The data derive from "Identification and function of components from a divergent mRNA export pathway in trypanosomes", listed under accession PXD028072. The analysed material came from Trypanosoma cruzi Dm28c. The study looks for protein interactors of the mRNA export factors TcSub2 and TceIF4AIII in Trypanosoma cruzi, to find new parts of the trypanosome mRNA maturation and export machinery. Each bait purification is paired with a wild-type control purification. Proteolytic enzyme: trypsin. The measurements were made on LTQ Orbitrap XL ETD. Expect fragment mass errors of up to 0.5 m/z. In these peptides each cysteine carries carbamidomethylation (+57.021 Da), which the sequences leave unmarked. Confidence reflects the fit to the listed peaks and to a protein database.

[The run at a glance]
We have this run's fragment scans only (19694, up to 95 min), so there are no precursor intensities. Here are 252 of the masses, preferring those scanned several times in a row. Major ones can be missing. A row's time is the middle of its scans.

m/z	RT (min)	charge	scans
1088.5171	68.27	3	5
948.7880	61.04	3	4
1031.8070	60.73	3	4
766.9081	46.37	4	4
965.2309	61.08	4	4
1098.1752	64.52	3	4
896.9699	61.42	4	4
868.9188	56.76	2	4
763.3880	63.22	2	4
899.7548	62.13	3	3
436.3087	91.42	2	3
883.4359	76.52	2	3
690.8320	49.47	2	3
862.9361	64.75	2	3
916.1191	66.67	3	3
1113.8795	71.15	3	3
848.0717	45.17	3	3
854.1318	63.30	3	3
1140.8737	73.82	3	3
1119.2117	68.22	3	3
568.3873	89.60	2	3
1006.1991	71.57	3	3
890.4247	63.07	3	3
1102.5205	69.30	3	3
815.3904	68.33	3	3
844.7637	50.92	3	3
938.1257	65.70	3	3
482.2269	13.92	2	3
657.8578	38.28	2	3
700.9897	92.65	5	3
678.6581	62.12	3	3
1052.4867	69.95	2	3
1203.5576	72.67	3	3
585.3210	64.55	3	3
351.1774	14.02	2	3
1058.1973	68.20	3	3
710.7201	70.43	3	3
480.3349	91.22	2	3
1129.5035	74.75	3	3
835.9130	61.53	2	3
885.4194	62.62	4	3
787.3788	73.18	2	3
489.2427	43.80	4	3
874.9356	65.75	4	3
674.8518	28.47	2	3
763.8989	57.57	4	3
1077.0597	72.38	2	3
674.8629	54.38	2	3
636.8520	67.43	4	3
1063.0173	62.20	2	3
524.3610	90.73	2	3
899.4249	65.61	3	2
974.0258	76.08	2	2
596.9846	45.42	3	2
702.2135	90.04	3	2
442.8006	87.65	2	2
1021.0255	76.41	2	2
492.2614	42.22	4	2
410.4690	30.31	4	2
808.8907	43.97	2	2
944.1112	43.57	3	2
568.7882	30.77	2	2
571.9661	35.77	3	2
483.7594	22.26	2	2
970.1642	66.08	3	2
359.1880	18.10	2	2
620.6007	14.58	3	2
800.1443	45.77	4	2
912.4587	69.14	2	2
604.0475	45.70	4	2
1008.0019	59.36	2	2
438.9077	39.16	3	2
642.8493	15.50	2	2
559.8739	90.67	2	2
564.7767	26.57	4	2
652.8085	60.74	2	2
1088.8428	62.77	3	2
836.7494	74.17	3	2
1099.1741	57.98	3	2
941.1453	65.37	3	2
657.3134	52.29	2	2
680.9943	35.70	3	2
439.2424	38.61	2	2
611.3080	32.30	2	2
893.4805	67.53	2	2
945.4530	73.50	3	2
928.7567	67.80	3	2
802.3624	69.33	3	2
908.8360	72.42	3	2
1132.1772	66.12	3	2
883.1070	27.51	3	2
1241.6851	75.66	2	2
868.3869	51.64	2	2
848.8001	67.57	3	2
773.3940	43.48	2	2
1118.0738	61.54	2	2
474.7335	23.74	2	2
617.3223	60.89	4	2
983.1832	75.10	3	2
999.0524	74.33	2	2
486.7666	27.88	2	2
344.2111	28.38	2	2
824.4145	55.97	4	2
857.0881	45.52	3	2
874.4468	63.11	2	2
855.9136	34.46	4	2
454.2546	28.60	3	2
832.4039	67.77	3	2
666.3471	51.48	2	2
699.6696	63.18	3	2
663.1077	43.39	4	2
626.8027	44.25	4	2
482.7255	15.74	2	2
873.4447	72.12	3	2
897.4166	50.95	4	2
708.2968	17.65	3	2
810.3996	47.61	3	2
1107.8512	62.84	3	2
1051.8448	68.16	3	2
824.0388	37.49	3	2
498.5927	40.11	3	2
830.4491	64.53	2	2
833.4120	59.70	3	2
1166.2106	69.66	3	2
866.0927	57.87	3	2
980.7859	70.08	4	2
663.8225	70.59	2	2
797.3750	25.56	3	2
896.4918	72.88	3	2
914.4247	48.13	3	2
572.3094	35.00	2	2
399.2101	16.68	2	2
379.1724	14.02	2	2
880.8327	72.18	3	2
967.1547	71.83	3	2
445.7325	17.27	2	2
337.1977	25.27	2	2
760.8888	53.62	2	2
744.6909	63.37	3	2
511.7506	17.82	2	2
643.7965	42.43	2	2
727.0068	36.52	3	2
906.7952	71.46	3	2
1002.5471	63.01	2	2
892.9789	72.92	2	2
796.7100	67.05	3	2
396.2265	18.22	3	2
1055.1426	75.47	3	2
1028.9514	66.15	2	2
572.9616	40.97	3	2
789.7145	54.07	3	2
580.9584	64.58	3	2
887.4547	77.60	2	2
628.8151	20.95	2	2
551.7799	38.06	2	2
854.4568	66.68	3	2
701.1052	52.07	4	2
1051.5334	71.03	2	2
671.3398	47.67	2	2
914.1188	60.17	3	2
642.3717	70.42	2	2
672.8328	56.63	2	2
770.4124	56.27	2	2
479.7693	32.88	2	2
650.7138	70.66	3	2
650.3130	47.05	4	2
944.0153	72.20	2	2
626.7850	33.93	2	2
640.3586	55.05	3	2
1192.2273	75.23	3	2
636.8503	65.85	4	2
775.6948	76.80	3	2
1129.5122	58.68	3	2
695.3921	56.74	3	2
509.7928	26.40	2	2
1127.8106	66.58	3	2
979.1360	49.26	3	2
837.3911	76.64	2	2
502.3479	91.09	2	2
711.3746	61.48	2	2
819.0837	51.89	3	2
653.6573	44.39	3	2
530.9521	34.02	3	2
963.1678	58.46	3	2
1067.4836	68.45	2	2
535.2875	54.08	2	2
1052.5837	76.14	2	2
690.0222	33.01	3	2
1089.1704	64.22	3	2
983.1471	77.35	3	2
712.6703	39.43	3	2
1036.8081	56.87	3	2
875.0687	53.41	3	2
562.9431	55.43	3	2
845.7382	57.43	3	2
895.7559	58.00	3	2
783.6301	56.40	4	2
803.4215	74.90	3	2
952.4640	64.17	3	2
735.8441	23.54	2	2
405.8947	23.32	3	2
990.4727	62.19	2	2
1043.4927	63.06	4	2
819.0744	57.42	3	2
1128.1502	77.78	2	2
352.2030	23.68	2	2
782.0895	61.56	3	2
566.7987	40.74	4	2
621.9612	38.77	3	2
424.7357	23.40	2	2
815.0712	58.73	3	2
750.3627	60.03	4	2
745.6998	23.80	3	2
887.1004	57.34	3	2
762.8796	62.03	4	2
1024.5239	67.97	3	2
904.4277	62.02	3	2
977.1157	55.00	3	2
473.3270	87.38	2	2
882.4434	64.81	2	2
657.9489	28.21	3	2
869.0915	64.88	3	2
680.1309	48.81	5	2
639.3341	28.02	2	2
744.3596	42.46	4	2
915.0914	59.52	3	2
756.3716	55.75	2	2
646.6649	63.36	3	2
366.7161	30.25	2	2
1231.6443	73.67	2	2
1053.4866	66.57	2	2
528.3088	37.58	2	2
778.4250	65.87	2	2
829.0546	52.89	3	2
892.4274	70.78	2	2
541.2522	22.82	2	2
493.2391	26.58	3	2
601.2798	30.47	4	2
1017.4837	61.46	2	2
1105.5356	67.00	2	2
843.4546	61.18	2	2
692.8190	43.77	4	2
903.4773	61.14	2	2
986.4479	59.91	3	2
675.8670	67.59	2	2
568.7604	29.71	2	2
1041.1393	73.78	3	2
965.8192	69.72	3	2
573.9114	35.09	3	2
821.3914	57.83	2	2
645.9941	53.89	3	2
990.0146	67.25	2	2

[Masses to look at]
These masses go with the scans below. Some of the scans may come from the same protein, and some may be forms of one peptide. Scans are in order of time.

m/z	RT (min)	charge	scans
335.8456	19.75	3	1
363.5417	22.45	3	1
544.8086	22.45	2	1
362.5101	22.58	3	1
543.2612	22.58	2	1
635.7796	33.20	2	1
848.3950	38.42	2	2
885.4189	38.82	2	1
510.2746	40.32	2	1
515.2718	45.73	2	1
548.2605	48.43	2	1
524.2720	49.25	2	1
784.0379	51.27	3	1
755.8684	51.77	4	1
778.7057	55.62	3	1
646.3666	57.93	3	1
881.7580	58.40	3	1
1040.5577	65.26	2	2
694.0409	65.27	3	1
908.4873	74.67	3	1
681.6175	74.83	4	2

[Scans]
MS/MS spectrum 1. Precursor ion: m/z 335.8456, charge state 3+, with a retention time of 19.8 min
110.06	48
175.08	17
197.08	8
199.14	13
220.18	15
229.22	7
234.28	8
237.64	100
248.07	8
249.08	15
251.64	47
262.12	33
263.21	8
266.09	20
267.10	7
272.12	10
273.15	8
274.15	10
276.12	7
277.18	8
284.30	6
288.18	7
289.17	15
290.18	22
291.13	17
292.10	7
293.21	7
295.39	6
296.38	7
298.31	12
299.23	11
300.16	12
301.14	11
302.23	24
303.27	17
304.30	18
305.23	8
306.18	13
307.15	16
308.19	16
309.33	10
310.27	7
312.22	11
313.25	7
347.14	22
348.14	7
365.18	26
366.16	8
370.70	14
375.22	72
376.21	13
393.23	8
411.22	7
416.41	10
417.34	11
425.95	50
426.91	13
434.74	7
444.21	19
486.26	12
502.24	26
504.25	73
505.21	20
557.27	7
Labelled peaks: 175.08 y1 +R; 262.12 y2 +S; 375.22 y3 +L; 504.25 y4 +E; 370.70 y6^2 +VH; 434.74 y7^2 +Q; 266.09 b2 +HQ; 365.18 b3 +V; 502.24 b4 +H; 251.64 b4^2; 416.41 b7^2 +ELS; 248.07 b2-18; 347.14 b3-18; 249.08 b2-17 or b6^3; 110.06 imm. H; 366.16 b3 13C; 376.21 y3 13C; 505.21 y4 13C
Putative peptide: HQVHELSR [secure, 99%]
Source protein: Probable eukaryotic initiation factor 4A (TCDM_00483, V5BS80)

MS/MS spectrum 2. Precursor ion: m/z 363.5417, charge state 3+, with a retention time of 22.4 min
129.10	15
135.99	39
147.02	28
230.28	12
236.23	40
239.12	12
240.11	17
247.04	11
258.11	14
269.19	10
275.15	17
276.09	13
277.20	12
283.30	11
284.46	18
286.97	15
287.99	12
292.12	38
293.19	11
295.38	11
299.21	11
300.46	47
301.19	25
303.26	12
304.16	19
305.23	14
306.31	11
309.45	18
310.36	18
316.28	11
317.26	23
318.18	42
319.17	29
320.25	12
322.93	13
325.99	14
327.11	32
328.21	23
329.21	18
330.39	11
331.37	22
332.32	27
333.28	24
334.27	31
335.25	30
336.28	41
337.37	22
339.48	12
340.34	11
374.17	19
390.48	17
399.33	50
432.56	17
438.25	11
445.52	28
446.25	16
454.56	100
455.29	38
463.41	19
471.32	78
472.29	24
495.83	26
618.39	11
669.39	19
Labelled peaks: 147.02 y1 +K; 275.15 y2 +Q; 374.17 y3 +V; 471.32 y4 +P; 236.23 y4^2; 286.97 y5^2 +T; 669.39 y6 +P; 399.33 y7^2 +K; 292.12 b2 +YQ; 618.39 b5 +KPT; 135.99 imm. Y; 472.29 y4 13C
Putative peptide: YQKPTPVQK [secure, 99%]
Source protein: Probable eukaryotic initiation factor 4A (TCDM_00483, V5BS80)

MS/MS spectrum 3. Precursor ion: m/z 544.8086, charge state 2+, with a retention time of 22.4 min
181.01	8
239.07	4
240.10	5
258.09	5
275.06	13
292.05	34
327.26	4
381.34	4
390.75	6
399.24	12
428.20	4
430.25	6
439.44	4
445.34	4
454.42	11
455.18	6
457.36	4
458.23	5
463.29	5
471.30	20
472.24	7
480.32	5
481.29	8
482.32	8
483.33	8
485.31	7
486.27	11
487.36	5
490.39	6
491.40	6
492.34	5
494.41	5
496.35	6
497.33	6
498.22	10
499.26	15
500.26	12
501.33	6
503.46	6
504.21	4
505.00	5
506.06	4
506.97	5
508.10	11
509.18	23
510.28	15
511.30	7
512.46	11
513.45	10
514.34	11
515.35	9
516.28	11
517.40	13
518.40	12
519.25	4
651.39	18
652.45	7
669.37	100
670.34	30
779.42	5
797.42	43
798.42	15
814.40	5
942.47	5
Same neutral mass as scan 2, at another charge and at about the same time. Recurring here: that scan's b2, y4, y6 and y7^2.
Labelled peaks: 471.30 y4; 669.37 y6 +PT; 797.42 y7 +K; 399.24 y7^2; 292.05 b2 +YQ; 814.40 b7; 942.47 b8 +Q; 258.09 y2-17; 651.39 y6-18; 779.42 y7-18; 499.26 b4-18; 275.06 b2-17 or y2; 472.24 y4 13C; 652.45 y6-18 13C; 670.34 y6 13C; 798.42 y7 13C
Putative peptide: YQKPTPVQK [secure, 99%]
Source protein: Probable eukaryotic initiation factor 4A (TCDM_00483, V5BS80)

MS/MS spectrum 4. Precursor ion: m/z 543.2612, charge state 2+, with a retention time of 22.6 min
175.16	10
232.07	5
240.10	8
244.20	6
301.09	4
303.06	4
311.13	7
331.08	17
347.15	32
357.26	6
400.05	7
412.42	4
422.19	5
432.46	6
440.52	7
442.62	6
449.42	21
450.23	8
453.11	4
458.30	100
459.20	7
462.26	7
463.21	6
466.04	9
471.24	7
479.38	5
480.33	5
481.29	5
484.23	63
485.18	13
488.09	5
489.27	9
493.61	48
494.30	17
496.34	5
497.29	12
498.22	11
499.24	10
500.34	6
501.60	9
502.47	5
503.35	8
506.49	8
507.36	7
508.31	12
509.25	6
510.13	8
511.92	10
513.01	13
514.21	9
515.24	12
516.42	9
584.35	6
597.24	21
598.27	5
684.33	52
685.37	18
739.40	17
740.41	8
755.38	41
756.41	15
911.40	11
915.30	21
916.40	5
Labelled peaks: 175.16 y1 +R; 347.15 y3 +GD; 484.23 y4 +H; 597.24 y5 +I; 684.33 y6 +S; 755.38 y7 +A; 915.30 y8 +C; 458.30 y8^2; 493.61 y9^2 +A; 331.08 b3 +VAC; 489.27 b5 +AS; 739.40 b7 +IH; 911.40 b9 +GD; 471.24 b5-18; 584.35 b6-18; 303.06 a3; 485.18 y4 13C; 598.27 y5 13C; 685.37 y6 13C; 740.41 b7 13C; 756.41 y7 13C; 916.40 y8 13C
Putative peptide: VACASIHGDR [secure, 99%]
Source protein: Probable eukaryotic initiation factor 4A (TCDM_00483, V5BS80)

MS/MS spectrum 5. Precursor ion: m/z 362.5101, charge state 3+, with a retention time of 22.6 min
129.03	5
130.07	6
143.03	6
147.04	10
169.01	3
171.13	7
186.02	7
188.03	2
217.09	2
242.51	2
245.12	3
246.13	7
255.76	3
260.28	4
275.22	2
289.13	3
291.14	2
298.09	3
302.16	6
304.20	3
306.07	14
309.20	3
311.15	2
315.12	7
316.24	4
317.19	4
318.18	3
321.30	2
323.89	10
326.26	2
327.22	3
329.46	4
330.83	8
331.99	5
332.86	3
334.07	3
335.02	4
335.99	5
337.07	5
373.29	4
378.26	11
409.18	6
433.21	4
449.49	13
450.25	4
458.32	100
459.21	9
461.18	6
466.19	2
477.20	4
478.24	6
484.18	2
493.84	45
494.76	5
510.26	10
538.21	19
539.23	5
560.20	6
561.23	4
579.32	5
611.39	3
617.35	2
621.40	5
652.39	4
Same neutral mass as scan 4, at another charge and at about the same time. Recurring here: scan 4's y4, y8^2 and y9^2.
Labelled peaks: 484.18 y4; 378.26 y7^2 +ASI; 458.32 y8^2 +C; 306.07 y8^3; 493.84 y9^2 +A; 171.13 b2 +VA; 449.49 y8-18^2
Putative peptide: VACASIHGDR [probable, 90%]
Source protein: Probable eukaryotic initiation factor 4A (TCDM_00483, V5BS80)

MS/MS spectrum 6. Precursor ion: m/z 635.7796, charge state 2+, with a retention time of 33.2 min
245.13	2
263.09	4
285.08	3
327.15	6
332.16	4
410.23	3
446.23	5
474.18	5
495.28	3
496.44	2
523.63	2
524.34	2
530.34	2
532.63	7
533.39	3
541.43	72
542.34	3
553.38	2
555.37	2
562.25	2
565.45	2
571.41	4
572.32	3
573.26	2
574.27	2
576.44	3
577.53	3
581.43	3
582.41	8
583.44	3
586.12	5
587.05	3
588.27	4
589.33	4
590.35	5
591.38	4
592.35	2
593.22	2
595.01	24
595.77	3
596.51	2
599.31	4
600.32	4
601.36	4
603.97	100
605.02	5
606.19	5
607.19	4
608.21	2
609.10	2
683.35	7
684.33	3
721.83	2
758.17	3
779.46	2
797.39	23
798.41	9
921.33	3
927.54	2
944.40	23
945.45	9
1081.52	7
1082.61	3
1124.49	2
Labelled peaks: 332.16 y3 +GQK; 495.28 y4 +Y; 582.41 y5 +S; 683.35 y6 +T; 797.39 y7 +N; 944.40 y8 +F; 1081.52 y9 +H; 541.43 y9^2; 327.15 b2 +(+42.01)-M(+15.99)H; 474.18 b3 +F; 588.27 b4 +N; 1124.49 b9; 921.33 b7-18; 446.23 a3; 583.44 y5 13C; 684.33 y6 13C; 798.41 y7 13C; 945.45 y8 13C; 1082.61 y9 13C
Putative peptide: (+42.01)-M(+15.99)HFNTSYGQK [secure, 99%]
Source protein: Probable eukaryotic initiation factor 4A (TCDM_00483, V5BS80)

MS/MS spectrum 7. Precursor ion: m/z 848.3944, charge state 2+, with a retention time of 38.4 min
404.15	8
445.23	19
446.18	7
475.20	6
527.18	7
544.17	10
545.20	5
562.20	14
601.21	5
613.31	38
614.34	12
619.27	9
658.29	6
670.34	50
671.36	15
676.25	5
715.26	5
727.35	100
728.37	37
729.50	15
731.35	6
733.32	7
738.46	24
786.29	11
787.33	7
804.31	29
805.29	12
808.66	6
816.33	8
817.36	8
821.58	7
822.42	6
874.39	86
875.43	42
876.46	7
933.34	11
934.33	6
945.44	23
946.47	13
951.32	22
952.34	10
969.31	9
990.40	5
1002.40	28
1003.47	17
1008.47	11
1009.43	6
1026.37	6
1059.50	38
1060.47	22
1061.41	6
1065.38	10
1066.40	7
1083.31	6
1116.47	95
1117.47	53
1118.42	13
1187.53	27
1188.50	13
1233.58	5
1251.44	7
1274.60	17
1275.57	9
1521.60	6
Labelled peaks: 445.23 y4; 613.31 y6 +PA; 670.34 y7 +G; 727.35 y8 +G; 874.39 y9 +F; 945.44 y10 +A; 1002.40 y11 +G; 1059.50 y12 +G; 1116.47 y13 +G; 1187.53 y14 +A; 1274.60 y15 +S; 738.46 y18^2 +GGS; 969.31 b12; 1026.37 b13 +G; 1083.31 b14 +G; 1251.44 b16 +PA; 1521.60 b19 +GNV; 404.15 b5-18; 562.20 b7-18; 619.27 b8-18; 676.25 b9-18; 733.32 b10-18; 804.31 b11-18; 951.32 b12-18; 1008.47 b13-18; 1065.38 b14-18; 1233.58 b16-18; 446.18 y4 13C; 614.34 y6 13C; 671.36 y7 13C; 728.37 y8 13C; 805.29 b11-18 13C; 875.43 y9 13C; 946.47 y10 13C; 952.34 b12-18 13C; 1003.47 y11 13C; 1009.43 b13-18 13C; 1060.47 y12 13C; 1117.47 y13 13C; 1188.50 y14 13C; 1275.57 y15 13C
Putative peptide: GYGGSSAGGGAFGGPAGNVR [secure, 99%]
Source protein: Probable eukaryotic initiation factor 4A (TCDM_00483, V5BS80)

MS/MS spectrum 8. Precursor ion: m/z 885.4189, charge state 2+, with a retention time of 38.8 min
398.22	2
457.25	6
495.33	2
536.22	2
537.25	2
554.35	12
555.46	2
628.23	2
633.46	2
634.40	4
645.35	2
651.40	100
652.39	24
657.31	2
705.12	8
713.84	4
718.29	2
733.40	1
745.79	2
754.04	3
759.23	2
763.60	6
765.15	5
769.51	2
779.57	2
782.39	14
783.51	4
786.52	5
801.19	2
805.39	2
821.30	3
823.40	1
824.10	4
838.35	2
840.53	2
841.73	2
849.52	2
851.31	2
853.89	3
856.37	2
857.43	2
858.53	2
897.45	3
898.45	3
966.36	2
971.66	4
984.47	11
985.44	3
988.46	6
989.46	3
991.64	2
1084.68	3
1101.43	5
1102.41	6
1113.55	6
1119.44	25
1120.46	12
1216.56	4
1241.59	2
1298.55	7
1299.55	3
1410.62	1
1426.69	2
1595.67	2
Labelled peaks: 457.25 y4; 554.35 y5 +P; 651.40 y6 +P; 782.39 y7 +M; 897.45 y8 +D; 984.47 y9 +S; 1113.55 y10 +E; 1298.55 y12 +GQ; 1426.69 y13 +Q; 713.84 y13^2; 763.60 y14^2 +V; 657.31 b6; 786.52 b7 +E; 988.46 b9 +SD; 1119.44 b10 +M; 1216.56 b11 +P; 1410.62 b13 +PP; 634.40 y6-17; 1101.43 b10-18; 1102.41 b10-17; 555.46 y5 13C; 652.39 y6 13C; 783.51 y7 13C; 985.44 y9 13C; 989.46 b9 13C; 1120.46 b10 13C; 1299.55 y12 13C
Putative peptide: MIVQGQESDMPPPGQR [secure, 99%]
Source protein: Probable eukaryotic initiation factor 4A (TCDM_00483, V5BS80)

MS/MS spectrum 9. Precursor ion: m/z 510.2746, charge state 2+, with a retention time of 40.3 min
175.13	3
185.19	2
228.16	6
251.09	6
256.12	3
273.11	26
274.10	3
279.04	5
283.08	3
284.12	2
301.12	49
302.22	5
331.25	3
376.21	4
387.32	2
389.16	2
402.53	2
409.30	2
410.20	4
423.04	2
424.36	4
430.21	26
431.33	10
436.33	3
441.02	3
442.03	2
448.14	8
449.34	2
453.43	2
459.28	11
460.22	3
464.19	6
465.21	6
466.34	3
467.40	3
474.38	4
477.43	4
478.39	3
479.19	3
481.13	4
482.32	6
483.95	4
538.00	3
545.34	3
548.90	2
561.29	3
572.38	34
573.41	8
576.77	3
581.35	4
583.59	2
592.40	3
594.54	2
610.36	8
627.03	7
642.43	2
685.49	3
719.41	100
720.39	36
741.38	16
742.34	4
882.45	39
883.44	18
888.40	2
Labelled peaks: 175.13 y1 +R; 331.25 y3 +VG; 459.28 y4 +Q; 572.38 y5 +L; 719.41 y6 +F; 882.45 y7 +Y; 301.12 b2 +HY; 448.14 b3 +F; 561.29 b4 +L; 283.08 b2-18; 430.21 b3-18; 273.11 a2; 431.33 b3-18 13C; 449.34 b3 13C; 460.22 y4 13C; 573.41 y5 13C; 720.39 y6 13C; 883.44 y7 13C
Putative peptide: HYFLQVGR [secure, 99%]
Source protein: Probable eukaryotic initiation factor 4A (TCDM_00483, V5BS80)

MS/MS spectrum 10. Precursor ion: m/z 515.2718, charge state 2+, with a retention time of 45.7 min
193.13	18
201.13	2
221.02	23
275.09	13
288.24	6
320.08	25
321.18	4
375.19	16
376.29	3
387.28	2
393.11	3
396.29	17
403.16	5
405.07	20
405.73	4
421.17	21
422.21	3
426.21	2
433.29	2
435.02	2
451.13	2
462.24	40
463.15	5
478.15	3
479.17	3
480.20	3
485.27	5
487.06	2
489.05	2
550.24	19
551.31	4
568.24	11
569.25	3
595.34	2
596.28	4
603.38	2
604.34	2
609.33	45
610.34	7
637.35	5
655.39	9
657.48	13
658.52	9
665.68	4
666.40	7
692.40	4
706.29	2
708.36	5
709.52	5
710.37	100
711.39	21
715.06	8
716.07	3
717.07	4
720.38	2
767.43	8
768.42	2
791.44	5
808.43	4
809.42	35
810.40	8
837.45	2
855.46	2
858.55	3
Labelled peaks: 288.24 y2 +IR; 375.19 y3 +S; 462.24 y4 +S; 609.33 y5 +F; 710.37 y6 +T; 809.42 y7 +V; 405.07 y7^2; 221.02 b2 +GY; 320.08 b3 +V; 421.17 b4 +T; 568.24 b5 +F; 655.39 b6 +S; 855.46 b8 +SI; 692.40 y6-18; 791.44 y7-18; 396.29 y7-18^2; 403.16 b4-18; 550.24 b5-18; 637.35 b6-18; 837.45 b8-18; 193.13 a2; 376.29 y3 13C; 422.21 b4 13C; 463.15 y4 13C; 551.31 b5-18 13C; 569.25 b5 13C; 610.34 y5 13C; 711.39 y6 13C; 810.40 y7 13C
Putative peptide: GYVTFSSIR [secure, 99%]
Source protein: Probable eukaryotic initiation factor 4A (TCDM_00483, V5BS80)

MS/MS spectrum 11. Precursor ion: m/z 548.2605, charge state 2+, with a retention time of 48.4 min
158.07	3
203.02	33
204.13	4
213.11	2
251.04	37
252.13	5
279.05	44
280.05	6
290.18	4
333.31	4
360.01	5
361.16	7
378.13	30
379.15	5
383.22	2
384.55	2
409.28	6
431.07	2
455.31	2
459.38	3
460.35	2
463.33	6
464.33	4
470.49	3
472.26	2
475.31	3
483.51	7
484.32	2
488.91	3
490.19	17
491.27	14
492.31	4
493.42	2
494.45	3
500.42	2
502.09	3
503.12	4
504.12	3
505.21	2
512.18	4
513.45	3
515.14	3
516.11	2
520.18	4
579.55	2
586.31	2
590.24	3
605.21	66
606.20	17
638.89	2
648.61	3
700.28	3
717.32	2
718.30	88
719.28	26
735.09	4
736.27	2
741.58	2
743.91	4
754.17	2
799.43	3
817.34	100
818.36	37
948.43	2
Labelled peaks: 290.18 y2 +DR; 361.16 y3 +A; 490.19 y4 +E; 605.21 y5 +D; 718.30 y6 +L; 817.34 y7 +V; 948.43 y8 +M; 279.05 b2 +FM; 378.13 b3 +V; 491.27 b4 +L; 158.07 y1-17; 472.26 y4-18; 700.28 y6-18; 799.43 y7-18; 717.32 b6-18; 251.04 a2; 379.15 b3 13C; 492.31 b4 13C; 719.28 y6 13C; 818.36 y7 13C
Putative peptide: FMVLDEADR [secure, 99%]
Source protein: Probable eukaryotic initiation factor 4A (TCDM_00483, V5BS80)

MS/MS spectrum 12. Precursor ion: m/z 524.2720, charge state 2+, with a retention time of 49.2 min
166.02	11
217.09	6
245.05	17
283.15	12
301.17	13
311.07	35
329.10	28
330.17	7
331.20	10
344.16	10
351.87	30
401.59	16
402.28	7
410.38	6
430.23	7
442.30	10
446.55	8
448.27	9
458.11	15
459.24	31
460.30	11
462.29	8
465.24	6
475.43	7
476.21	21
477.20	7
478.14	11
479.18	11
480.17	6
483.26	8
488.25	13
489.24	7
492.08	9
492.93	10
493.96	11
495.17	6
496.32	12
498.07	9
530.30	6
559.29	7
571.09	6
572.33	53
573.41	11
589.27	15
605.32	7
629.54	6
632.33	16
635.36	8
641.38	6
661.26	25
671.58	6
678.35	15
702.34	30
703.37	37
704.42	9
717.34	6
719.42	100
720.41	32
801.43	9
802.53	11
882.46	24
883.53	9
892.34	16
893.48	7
Compared with scan 9, the neutral mass is about 27.99 Da heavier. Recurring here: that scan's y3, y4, y5, y6 and y7. Moved by the same mass: that scan's b2 to 329.10, b3 to 476.21, b4 to 589.27.
Labelled peaks: 331.20 y3 +VGR; 459.24 y4 +Q; 572.33 y5 +L; 719.42 y6 +F; 882.46 y7 +Y; 166.02 b1 +(+27.99)-H; 329.10 b2 +Y; 476.21 b3 +F; 589.27 b4 +L; 717.34 b5 +Q; 702.34 y6-17; 311.07 b2-18; 458.11 b3-18; 301.17 a2; 448.27 a3; 460.30 y4 13C; 477.20 b3 13C; 573.41 y5 13C; 720.41 y6 13C; 883.53 y7 13C
Putative peptide: (+27.99)-HYFLQVGR [probable, 85%]
Source protein: Probable eukaryotic initiation factor 4A (TCDM_00483, V5BS80)

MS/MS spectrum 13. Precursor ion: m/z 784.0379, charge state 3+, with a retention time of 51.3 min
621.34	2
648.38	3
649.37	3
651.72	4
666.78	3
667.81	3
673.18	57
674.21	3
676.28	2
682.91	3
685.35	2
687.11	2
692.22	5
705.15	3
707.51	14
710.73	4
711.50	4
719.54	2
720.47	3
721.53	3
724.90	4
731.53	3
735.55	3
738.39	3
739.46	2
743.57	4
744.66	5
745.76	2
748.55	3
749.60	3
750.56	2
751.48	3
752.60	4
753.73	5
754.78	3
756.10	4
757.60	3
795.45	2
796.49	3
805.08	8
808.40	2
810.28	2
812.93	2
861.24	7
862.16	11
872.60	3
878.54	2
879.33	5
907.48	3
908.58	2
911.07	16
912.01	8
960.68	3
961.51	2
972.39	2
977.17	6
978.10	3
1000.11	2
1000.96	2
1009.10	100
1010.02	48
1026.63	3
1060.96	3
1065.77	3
Labelled peaks: 648.38 y7; 808.40 y8 +C; 911.07 y17^2; 1009.10 y19^2 +PV; 673.18 y19^3
Putative peptide: YGIPVVLCGHDLM(+15.99)ACAQTGSGK [secure, 99%]
Source protein: Probable eukaryotic initiation factor 4A (TCDM_00483, V5BS80)

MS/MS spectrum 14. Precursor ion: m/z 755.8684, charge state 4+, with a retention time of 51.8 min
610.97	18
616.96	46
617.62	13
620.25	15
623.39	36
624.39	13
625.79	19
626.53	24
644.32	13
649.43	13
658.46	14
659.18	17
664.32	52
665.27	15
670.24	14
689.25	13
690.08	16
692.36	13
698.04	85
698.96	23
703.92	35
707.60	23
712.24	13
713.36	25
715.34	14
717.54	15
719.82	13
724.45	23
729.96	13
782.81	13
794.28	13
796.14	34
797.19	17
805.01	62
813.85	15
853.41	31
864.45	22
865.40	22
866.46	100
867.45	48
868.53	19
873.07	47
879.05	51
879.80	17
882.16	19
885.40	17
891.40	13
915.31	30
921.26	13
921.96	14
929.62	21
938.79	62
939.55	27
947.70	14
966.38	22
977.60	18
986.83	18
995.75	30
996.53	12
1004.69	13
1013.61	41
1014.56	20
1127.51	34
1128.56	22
Labelled peaks: 623.39 y5; 866.46 y7 +DQ; 1013.61 y8 +F; 1127.51 y9 +N; 698.04 y12^2 +PGI; 879.05 y22^3; 813.85 b13^2; 947.70 b16^2 +PGI; 1004.69 b17^2 +N; 853.41 b7-18 or b14-18^2; 624.39 y5 13C; 867.45 y7 13C; 1014.56 y8 13C; 1128.56 y9 13C
Putative peptide: EEKPEEEIFKEHTPGINFDQYEAIK [probable, 90%]
Source protein: Probable eukaryotic initiation factor 4A (TCDM_00483, V5BS80)

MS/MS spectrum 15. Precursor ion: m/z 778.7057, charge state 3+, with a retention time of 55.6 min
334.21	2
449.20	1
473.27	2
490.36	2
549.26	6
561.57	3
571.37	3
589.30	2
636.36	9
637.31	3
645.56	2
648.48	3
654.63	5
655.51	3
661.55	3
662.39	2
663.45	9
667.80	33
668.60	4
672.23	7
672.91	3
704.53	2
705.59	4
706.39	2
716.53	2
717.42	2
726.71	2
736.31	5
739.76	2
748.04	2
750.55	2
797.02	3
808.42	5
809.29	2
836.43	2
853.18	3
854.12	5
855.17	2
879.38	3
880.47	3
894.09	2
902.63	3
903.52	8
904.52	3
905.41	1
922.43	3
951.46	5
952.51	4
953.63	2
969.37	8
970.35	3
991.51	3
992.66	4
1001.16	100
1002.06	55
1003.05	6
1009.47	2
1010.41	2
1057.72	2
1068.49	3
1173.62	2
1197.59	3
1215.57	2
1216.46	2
Against scan 13, this peptide measures about 16.00 Da lighter. Recurring here: that scan's y7 and y8. Shifted by that mass, divided by the ion's charge: that scan's y19^2 to 1001.16, y19^3 to 667.80.
Labelled peaks: 648.48 y7; 808.42 y8 +C; 1010.41 y10 +MA; 797.02 y15^2; 1001.16 y19^2; 667.80 y19^3; 902.63 b8; 809.29 y8 13C
Putative peptide: YGIPVVLCGHDLMACAQTGSGK [secure, 99%]
Source protein: Probable eukaryotic initiation factor 4A (TCDM_00483, V5BS80)

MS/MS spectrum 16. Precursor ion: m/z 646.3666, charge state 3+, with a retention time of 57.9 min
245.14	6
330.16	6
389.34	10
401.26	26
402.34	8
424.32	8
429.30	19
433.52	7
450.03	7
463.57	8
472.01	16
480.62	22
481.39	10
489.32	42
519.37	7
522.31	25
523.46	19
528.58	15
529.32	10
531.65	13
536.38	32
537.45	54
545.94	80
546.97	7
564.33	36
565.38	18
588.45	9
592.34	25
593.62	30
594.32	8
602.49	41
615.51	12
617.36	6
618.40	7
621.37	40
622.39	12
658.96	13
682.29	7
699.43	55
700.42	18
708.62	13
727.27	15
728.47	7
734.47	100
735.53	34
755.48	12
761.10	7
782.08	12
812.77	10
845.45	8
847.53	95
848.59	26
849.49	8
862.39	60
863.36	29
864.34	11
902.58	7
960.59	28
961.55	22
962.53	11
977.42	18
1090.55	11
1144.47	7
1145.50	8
Labelled peaks: 522.31 y4; 621.37 y5 +V; 734.47 y6 +L; 847.53 y7 +I; 424.32 y7^2; 960.59 y8 +L; 977.42 b8; 489.32 b8^2; 1090.55 b9 +L; 545.94 b9^2; 602.49 b10^2 +I; 658.96 b11^2 +L; 708.62 b12^2 +V; 782.08 b13^2 +F; 472.01 y8-18^2; 699.43 b12-18^2; 622.39 y5 13C; 735.53 y6 13C; 848.59 y7 13C
Putative peptide: ILHENQNQLILVFVEK [uncertain, 50%]; alternatively LLHENQNQLILVFVEK [uncertain, 50%]
Source protein: Probable eukaryotic initiation factor 4A (TCDM_00483, V5BS80)

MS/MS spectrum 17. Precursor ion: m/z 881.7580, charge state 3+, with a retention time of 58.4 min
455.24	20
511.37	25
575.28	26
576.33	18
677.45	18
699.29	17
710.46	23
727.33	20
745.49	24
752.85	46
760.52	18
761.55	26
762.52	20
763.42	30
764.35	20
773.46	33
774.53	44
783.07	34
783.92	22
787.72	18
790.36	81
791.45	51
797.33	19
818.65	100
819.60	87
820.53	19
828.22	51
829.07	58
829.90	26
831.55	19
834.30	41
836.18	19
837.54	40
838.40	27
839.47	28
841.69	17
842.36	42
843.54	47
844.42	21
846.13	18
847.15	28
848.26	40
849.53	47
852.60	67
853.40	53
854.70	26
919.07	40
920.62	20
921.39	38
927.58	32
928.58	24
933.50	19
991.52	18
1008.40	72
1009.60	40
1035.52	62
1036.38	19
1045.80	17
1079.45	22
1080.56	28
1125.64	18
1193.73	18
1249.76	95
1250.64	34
Labelled peaks: 575.28 y5; 790.36 y7 +NT; 921.39 y8 +M; 1008.40 y9 +S; 1079.45 y10 +A; 787.72 y14^2; 836.18 y15^2 +P; 763.42 b7; 783.07 b14^2; 818.65 b15^2 +A; 927.58 b17^2 +SM; 791.45 y7 13C
Putative peptide: VHISPNDIPPMESFASMNTPM(+15.99)ALK [probable, 90%]
Source protein: Probable eukaryotic initiation factor 4A (TCDM_00483, V5BS80)

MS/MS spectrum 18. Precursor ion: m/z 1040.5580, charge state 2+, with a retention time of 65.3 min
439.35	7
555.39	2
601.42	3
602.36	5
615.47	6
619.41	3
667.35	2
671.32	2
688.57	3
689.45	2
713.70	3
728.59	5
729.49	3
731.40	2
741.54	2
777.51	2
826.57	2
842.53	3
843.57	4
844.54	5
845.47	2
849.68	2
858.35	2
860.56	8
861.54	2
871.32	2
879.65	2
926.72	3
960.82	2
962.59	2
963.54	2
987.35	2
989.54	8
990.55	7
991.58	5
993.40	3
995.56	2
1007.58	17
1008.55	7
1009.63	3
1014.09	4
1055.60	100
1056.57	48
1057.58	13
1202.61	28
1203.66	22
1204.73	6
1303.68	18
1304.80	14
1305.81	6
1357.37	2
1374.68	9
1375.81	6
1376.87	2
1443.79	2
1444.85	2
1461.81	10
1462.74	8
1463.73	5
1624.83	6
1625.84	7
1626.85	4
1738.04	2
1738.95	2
Labelled peaks: 615.47 y5; 728.59 y6 +I; 1055.60 y9 +PTE; 1202.61 y10 +F; 1303.68 y11 +T; 1374.68 y12 +A; 1461.81 y13 +S; 731.40 y13^2; 1624.83 y14 +Y; 1738.04 y15 +L; 619.41 b5; 777.51 b7 +SA; 1443.79 y13-18; 439.35 b4-17; 601.42 b5-18; 602.36 b5-17; 1007.58 b9-18; 1056.57 y9 13C; 1203.66 y10 13C; 1304.80 y11 13C; 1375.81 y12 13C; 1462.74 y13 13C; 1625.84 y14 13C; 1738.95 y15 13C
Putative peptide: QTLLYSATFPTEIQQLAR [secure, 99%]
Source protein: Probable eukaryotic initiation factor 4A (TCDM_00483, V5BS80)

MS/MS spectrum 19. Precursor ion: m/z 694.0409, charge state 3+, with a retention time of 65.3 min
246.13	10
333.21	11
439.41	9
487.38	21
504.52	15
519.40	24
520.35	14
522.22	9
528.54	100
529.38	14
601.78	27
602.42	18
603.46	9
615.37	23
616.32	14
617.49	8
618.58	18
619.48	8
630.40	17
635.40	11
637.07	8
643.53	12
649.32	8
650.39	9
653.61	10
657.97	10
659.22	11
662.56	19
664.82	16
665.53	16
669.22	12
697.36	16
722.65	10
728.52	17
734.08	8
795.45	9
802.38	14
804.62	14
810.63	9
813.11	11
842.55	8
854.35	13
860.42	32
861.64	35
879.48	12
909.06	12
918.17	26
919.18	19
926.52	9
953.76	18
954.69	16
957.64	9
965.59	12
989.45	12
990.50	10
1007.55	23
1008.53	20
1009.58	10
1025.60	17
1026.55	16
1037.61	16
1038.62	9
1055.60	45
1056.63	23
The same neutral mass as scan 18, at another charge and at about the same time. Recurring here: scan 18's y5, y6 and y9.
Labelled peaks: 246.13 y2 +AR; 487.38 y4 +QL; 615.37 y5 +Q; 728.52 y6 +I; 1055.60 y9 +PTE; 528.54 y9^2; 813.11 y14^2; 1025.60 b9; 861.64 b15^2; 918.17 b16^2 +L; 953.76 b17^2 +A; 1007.55 b9-18; 860.42 b8-18 or y15-18^2; 1056.63 y9 13C
Putative peptide: QTLLYSATFPTEIQQLAR [probable, 90%]
Source protein: Probable eukaryotic initiation factor 4A (TCDM_00483, V5BS80)

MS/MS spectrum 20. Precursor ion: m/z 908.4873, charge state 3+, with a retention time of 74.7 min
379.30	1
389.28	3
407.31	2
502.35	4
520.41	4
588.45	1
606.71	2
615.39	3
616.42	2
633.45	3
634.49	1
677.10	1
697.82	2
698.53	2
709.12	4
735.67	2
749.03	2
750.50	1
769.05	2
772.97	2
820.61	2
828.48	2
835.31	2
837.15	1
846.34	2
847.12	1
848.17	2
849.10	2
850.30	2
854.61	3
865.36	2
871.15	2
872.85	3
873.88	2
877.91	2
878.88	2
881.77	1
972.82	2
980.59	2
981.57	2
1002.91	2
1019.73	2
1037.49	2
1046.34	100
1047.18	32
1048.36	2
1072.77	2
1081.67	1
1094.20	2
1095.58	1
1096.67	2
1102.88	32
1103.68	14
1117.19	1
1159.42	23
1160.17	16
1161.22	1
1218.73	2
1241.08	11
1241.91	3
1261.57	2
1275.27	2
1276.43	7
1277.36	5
Labelled peaks: 980.59 y9; 1046.34 y20^2; 1102.88 y21^2 +I; 735.67 y21^3; 1159.42 y22^2 +L; 1241.08 y23^2 +Y; 1276.43 y24^2 +A; 520.41 b5; 633.45 b6 +I; 872.85 b17^2; 389.28 b4-18; 502.35 b5-18; 634.49 b6 13C; 981.57 y9 13C
Putative peptide: TAAYLIPLVSSILSNVTPNHQGQGSR [probable, 90%]
Source protein: Probable eukaryotic initiation factor 4A (TCDM_00483, V5BS80)

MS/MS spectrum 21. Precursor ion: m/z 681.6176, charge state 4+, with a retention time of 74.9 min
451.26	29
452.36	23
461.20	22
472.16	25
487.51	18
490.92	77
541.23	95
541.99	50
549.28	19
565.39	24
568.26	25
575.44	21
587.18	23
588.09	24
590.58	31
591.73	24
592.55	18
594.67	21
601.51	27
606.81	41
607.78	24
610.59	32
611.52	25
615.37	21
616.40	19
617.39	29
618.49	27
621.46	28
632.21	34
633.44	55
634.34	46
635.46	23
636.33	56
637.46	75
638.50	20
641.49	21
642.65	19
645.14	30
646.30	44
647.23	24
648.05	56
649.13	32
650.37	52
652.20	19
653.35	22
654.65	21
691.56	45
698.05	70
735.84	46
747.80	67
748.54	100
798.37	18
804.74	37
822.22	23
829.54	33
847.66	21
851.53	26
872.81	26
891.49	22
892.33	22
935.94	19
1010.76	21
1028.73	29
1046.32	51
Same neutral mass as scan 20, in a different charge state and at about the same time. Shared peaks include scan 20's b6, b17^2 and y20^2.
Labelled peaks: 632.21 y6; 490.92 y9^2 +PNH; 648.05 y12^2 +NVT; 691.56 y13^2 +S; 747.80 y14^2 +L; 804.74 y15^2 +I; 891.49 y17^2 +SS; 1046.32 y20^2 +PLV; 698.05 y20^3; 633.44 b6; 822.22 b16^2; 872.81 b17^2 +T
Putative peptide: TAAYLIPLVSSILSNVTPNHQGQGSR [secure, 99%]
Source protein: Probable eukaryotic initiation factor 4A (TCDM_00483, V5BS80)

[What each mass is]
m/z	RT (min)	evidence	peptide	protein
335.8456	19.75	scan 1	HQVHELSR	Probable eukaryotic initiation factor 4A (V5BS80)
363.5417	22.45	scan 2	YQKPTPVQK	Probable eukaryotic initiation factor 4A (V5BS80)
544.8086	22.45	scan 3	YQKPTPVQK	Probable eukaryotic initiation factor 4A (V5BS80)
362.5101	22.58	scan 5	VACASIHGDR	Probable eukaryotic initiation factor 4A (V5BS80)
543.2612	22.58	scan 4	VACASIHGDR	Probable eukaryotic initiation factor 4A (V5BS80)
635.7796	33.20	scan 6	(+42.01)-M(+15.99)HFNTSYGQK	Probable eukaryotic initiation factor 4A (V5BS80)
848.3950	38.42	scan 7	GYGGSSAGGGAFGGPAGNVR	Probable eukaryotic initiation factor 4A (V5BS80)
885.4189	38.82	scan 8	MIVQGQESDMPPPGQR	Probable eukaryotic initiation factor 4A (V5BS80)
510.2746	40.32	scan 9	HYFLQVGR	Probable eukaryotic initiation factor 4A (V5BS80)
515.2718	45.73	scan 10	GYVTFSSIR	Probable eukaryotic initiation factor 4A (V5BS80)
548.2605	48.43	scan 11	FMVLDEADR	Probable eukaryotic initiation factor 4A (V5BS80)
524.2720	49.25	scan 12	(+27.99)-HYFLQVGR	Probable eukaryotic initiation factor 4A (V5BS80)
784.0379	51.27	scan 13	YGIPVVLCGHDLM(+15.99)ACAQTGSGK	Probable eukaryotic initiation factor 4A (V5BS80)
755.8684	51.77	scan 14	EEKPEEEIFKEHTPGINFDQYEAIK	Probable eukaryotic initiation factor 4A (V5BS80)
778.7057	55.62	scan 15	YGIPVVLCGHDLMACAQTGSGK	Probable eukaryotic initiation factor 4A (V5BS80)
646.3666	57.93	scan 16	ILHENQNQLILVFVEK (I or L uncertain)	Probable eukaryotic initiation factor 4A (V5BS80)
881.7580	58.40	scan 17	VHISPNDIPPMESFASMNTPM(+15.99)ALK	Probable eukaryotic initiation factor 4A (V5BS80)
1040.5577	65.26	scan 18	QTLLYSATFPTEIQQLAR	Probable eukaryotic initiation factor 4A (V5BS80)
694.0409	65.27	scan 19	QTLLYSATFPTEIQQLAR	Probable eukaryotic initiation factor 4A (V5BS80)
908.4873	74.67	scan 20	TAAYLIPLVSSILSNVTPNHQGQGSR	Probable eukaryotic initiation factor 4A (V5BS80)
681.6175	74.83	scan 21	TAAYLIPLVSSILSNVTPNHQGQGSR	Probable eukaryotic initiation factor 4A (V5BS80)

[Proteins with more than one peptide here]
- Scans 1, 2, 3, 4, 5, 6, 7, 8, 9, 10, 11, 12, 13, 14, 15, 16, 17, 18, 19, 20 and 21: 15 peptides of Probable eukaryotic initiation factor 4A (TCDM_00483, V5BS80). These scans cover residues 1-10, 95-143, 151-207, 251-258, 277-294, 306-339, 345-352, 379-394, 410-419 and 603-622 of its 631 residues.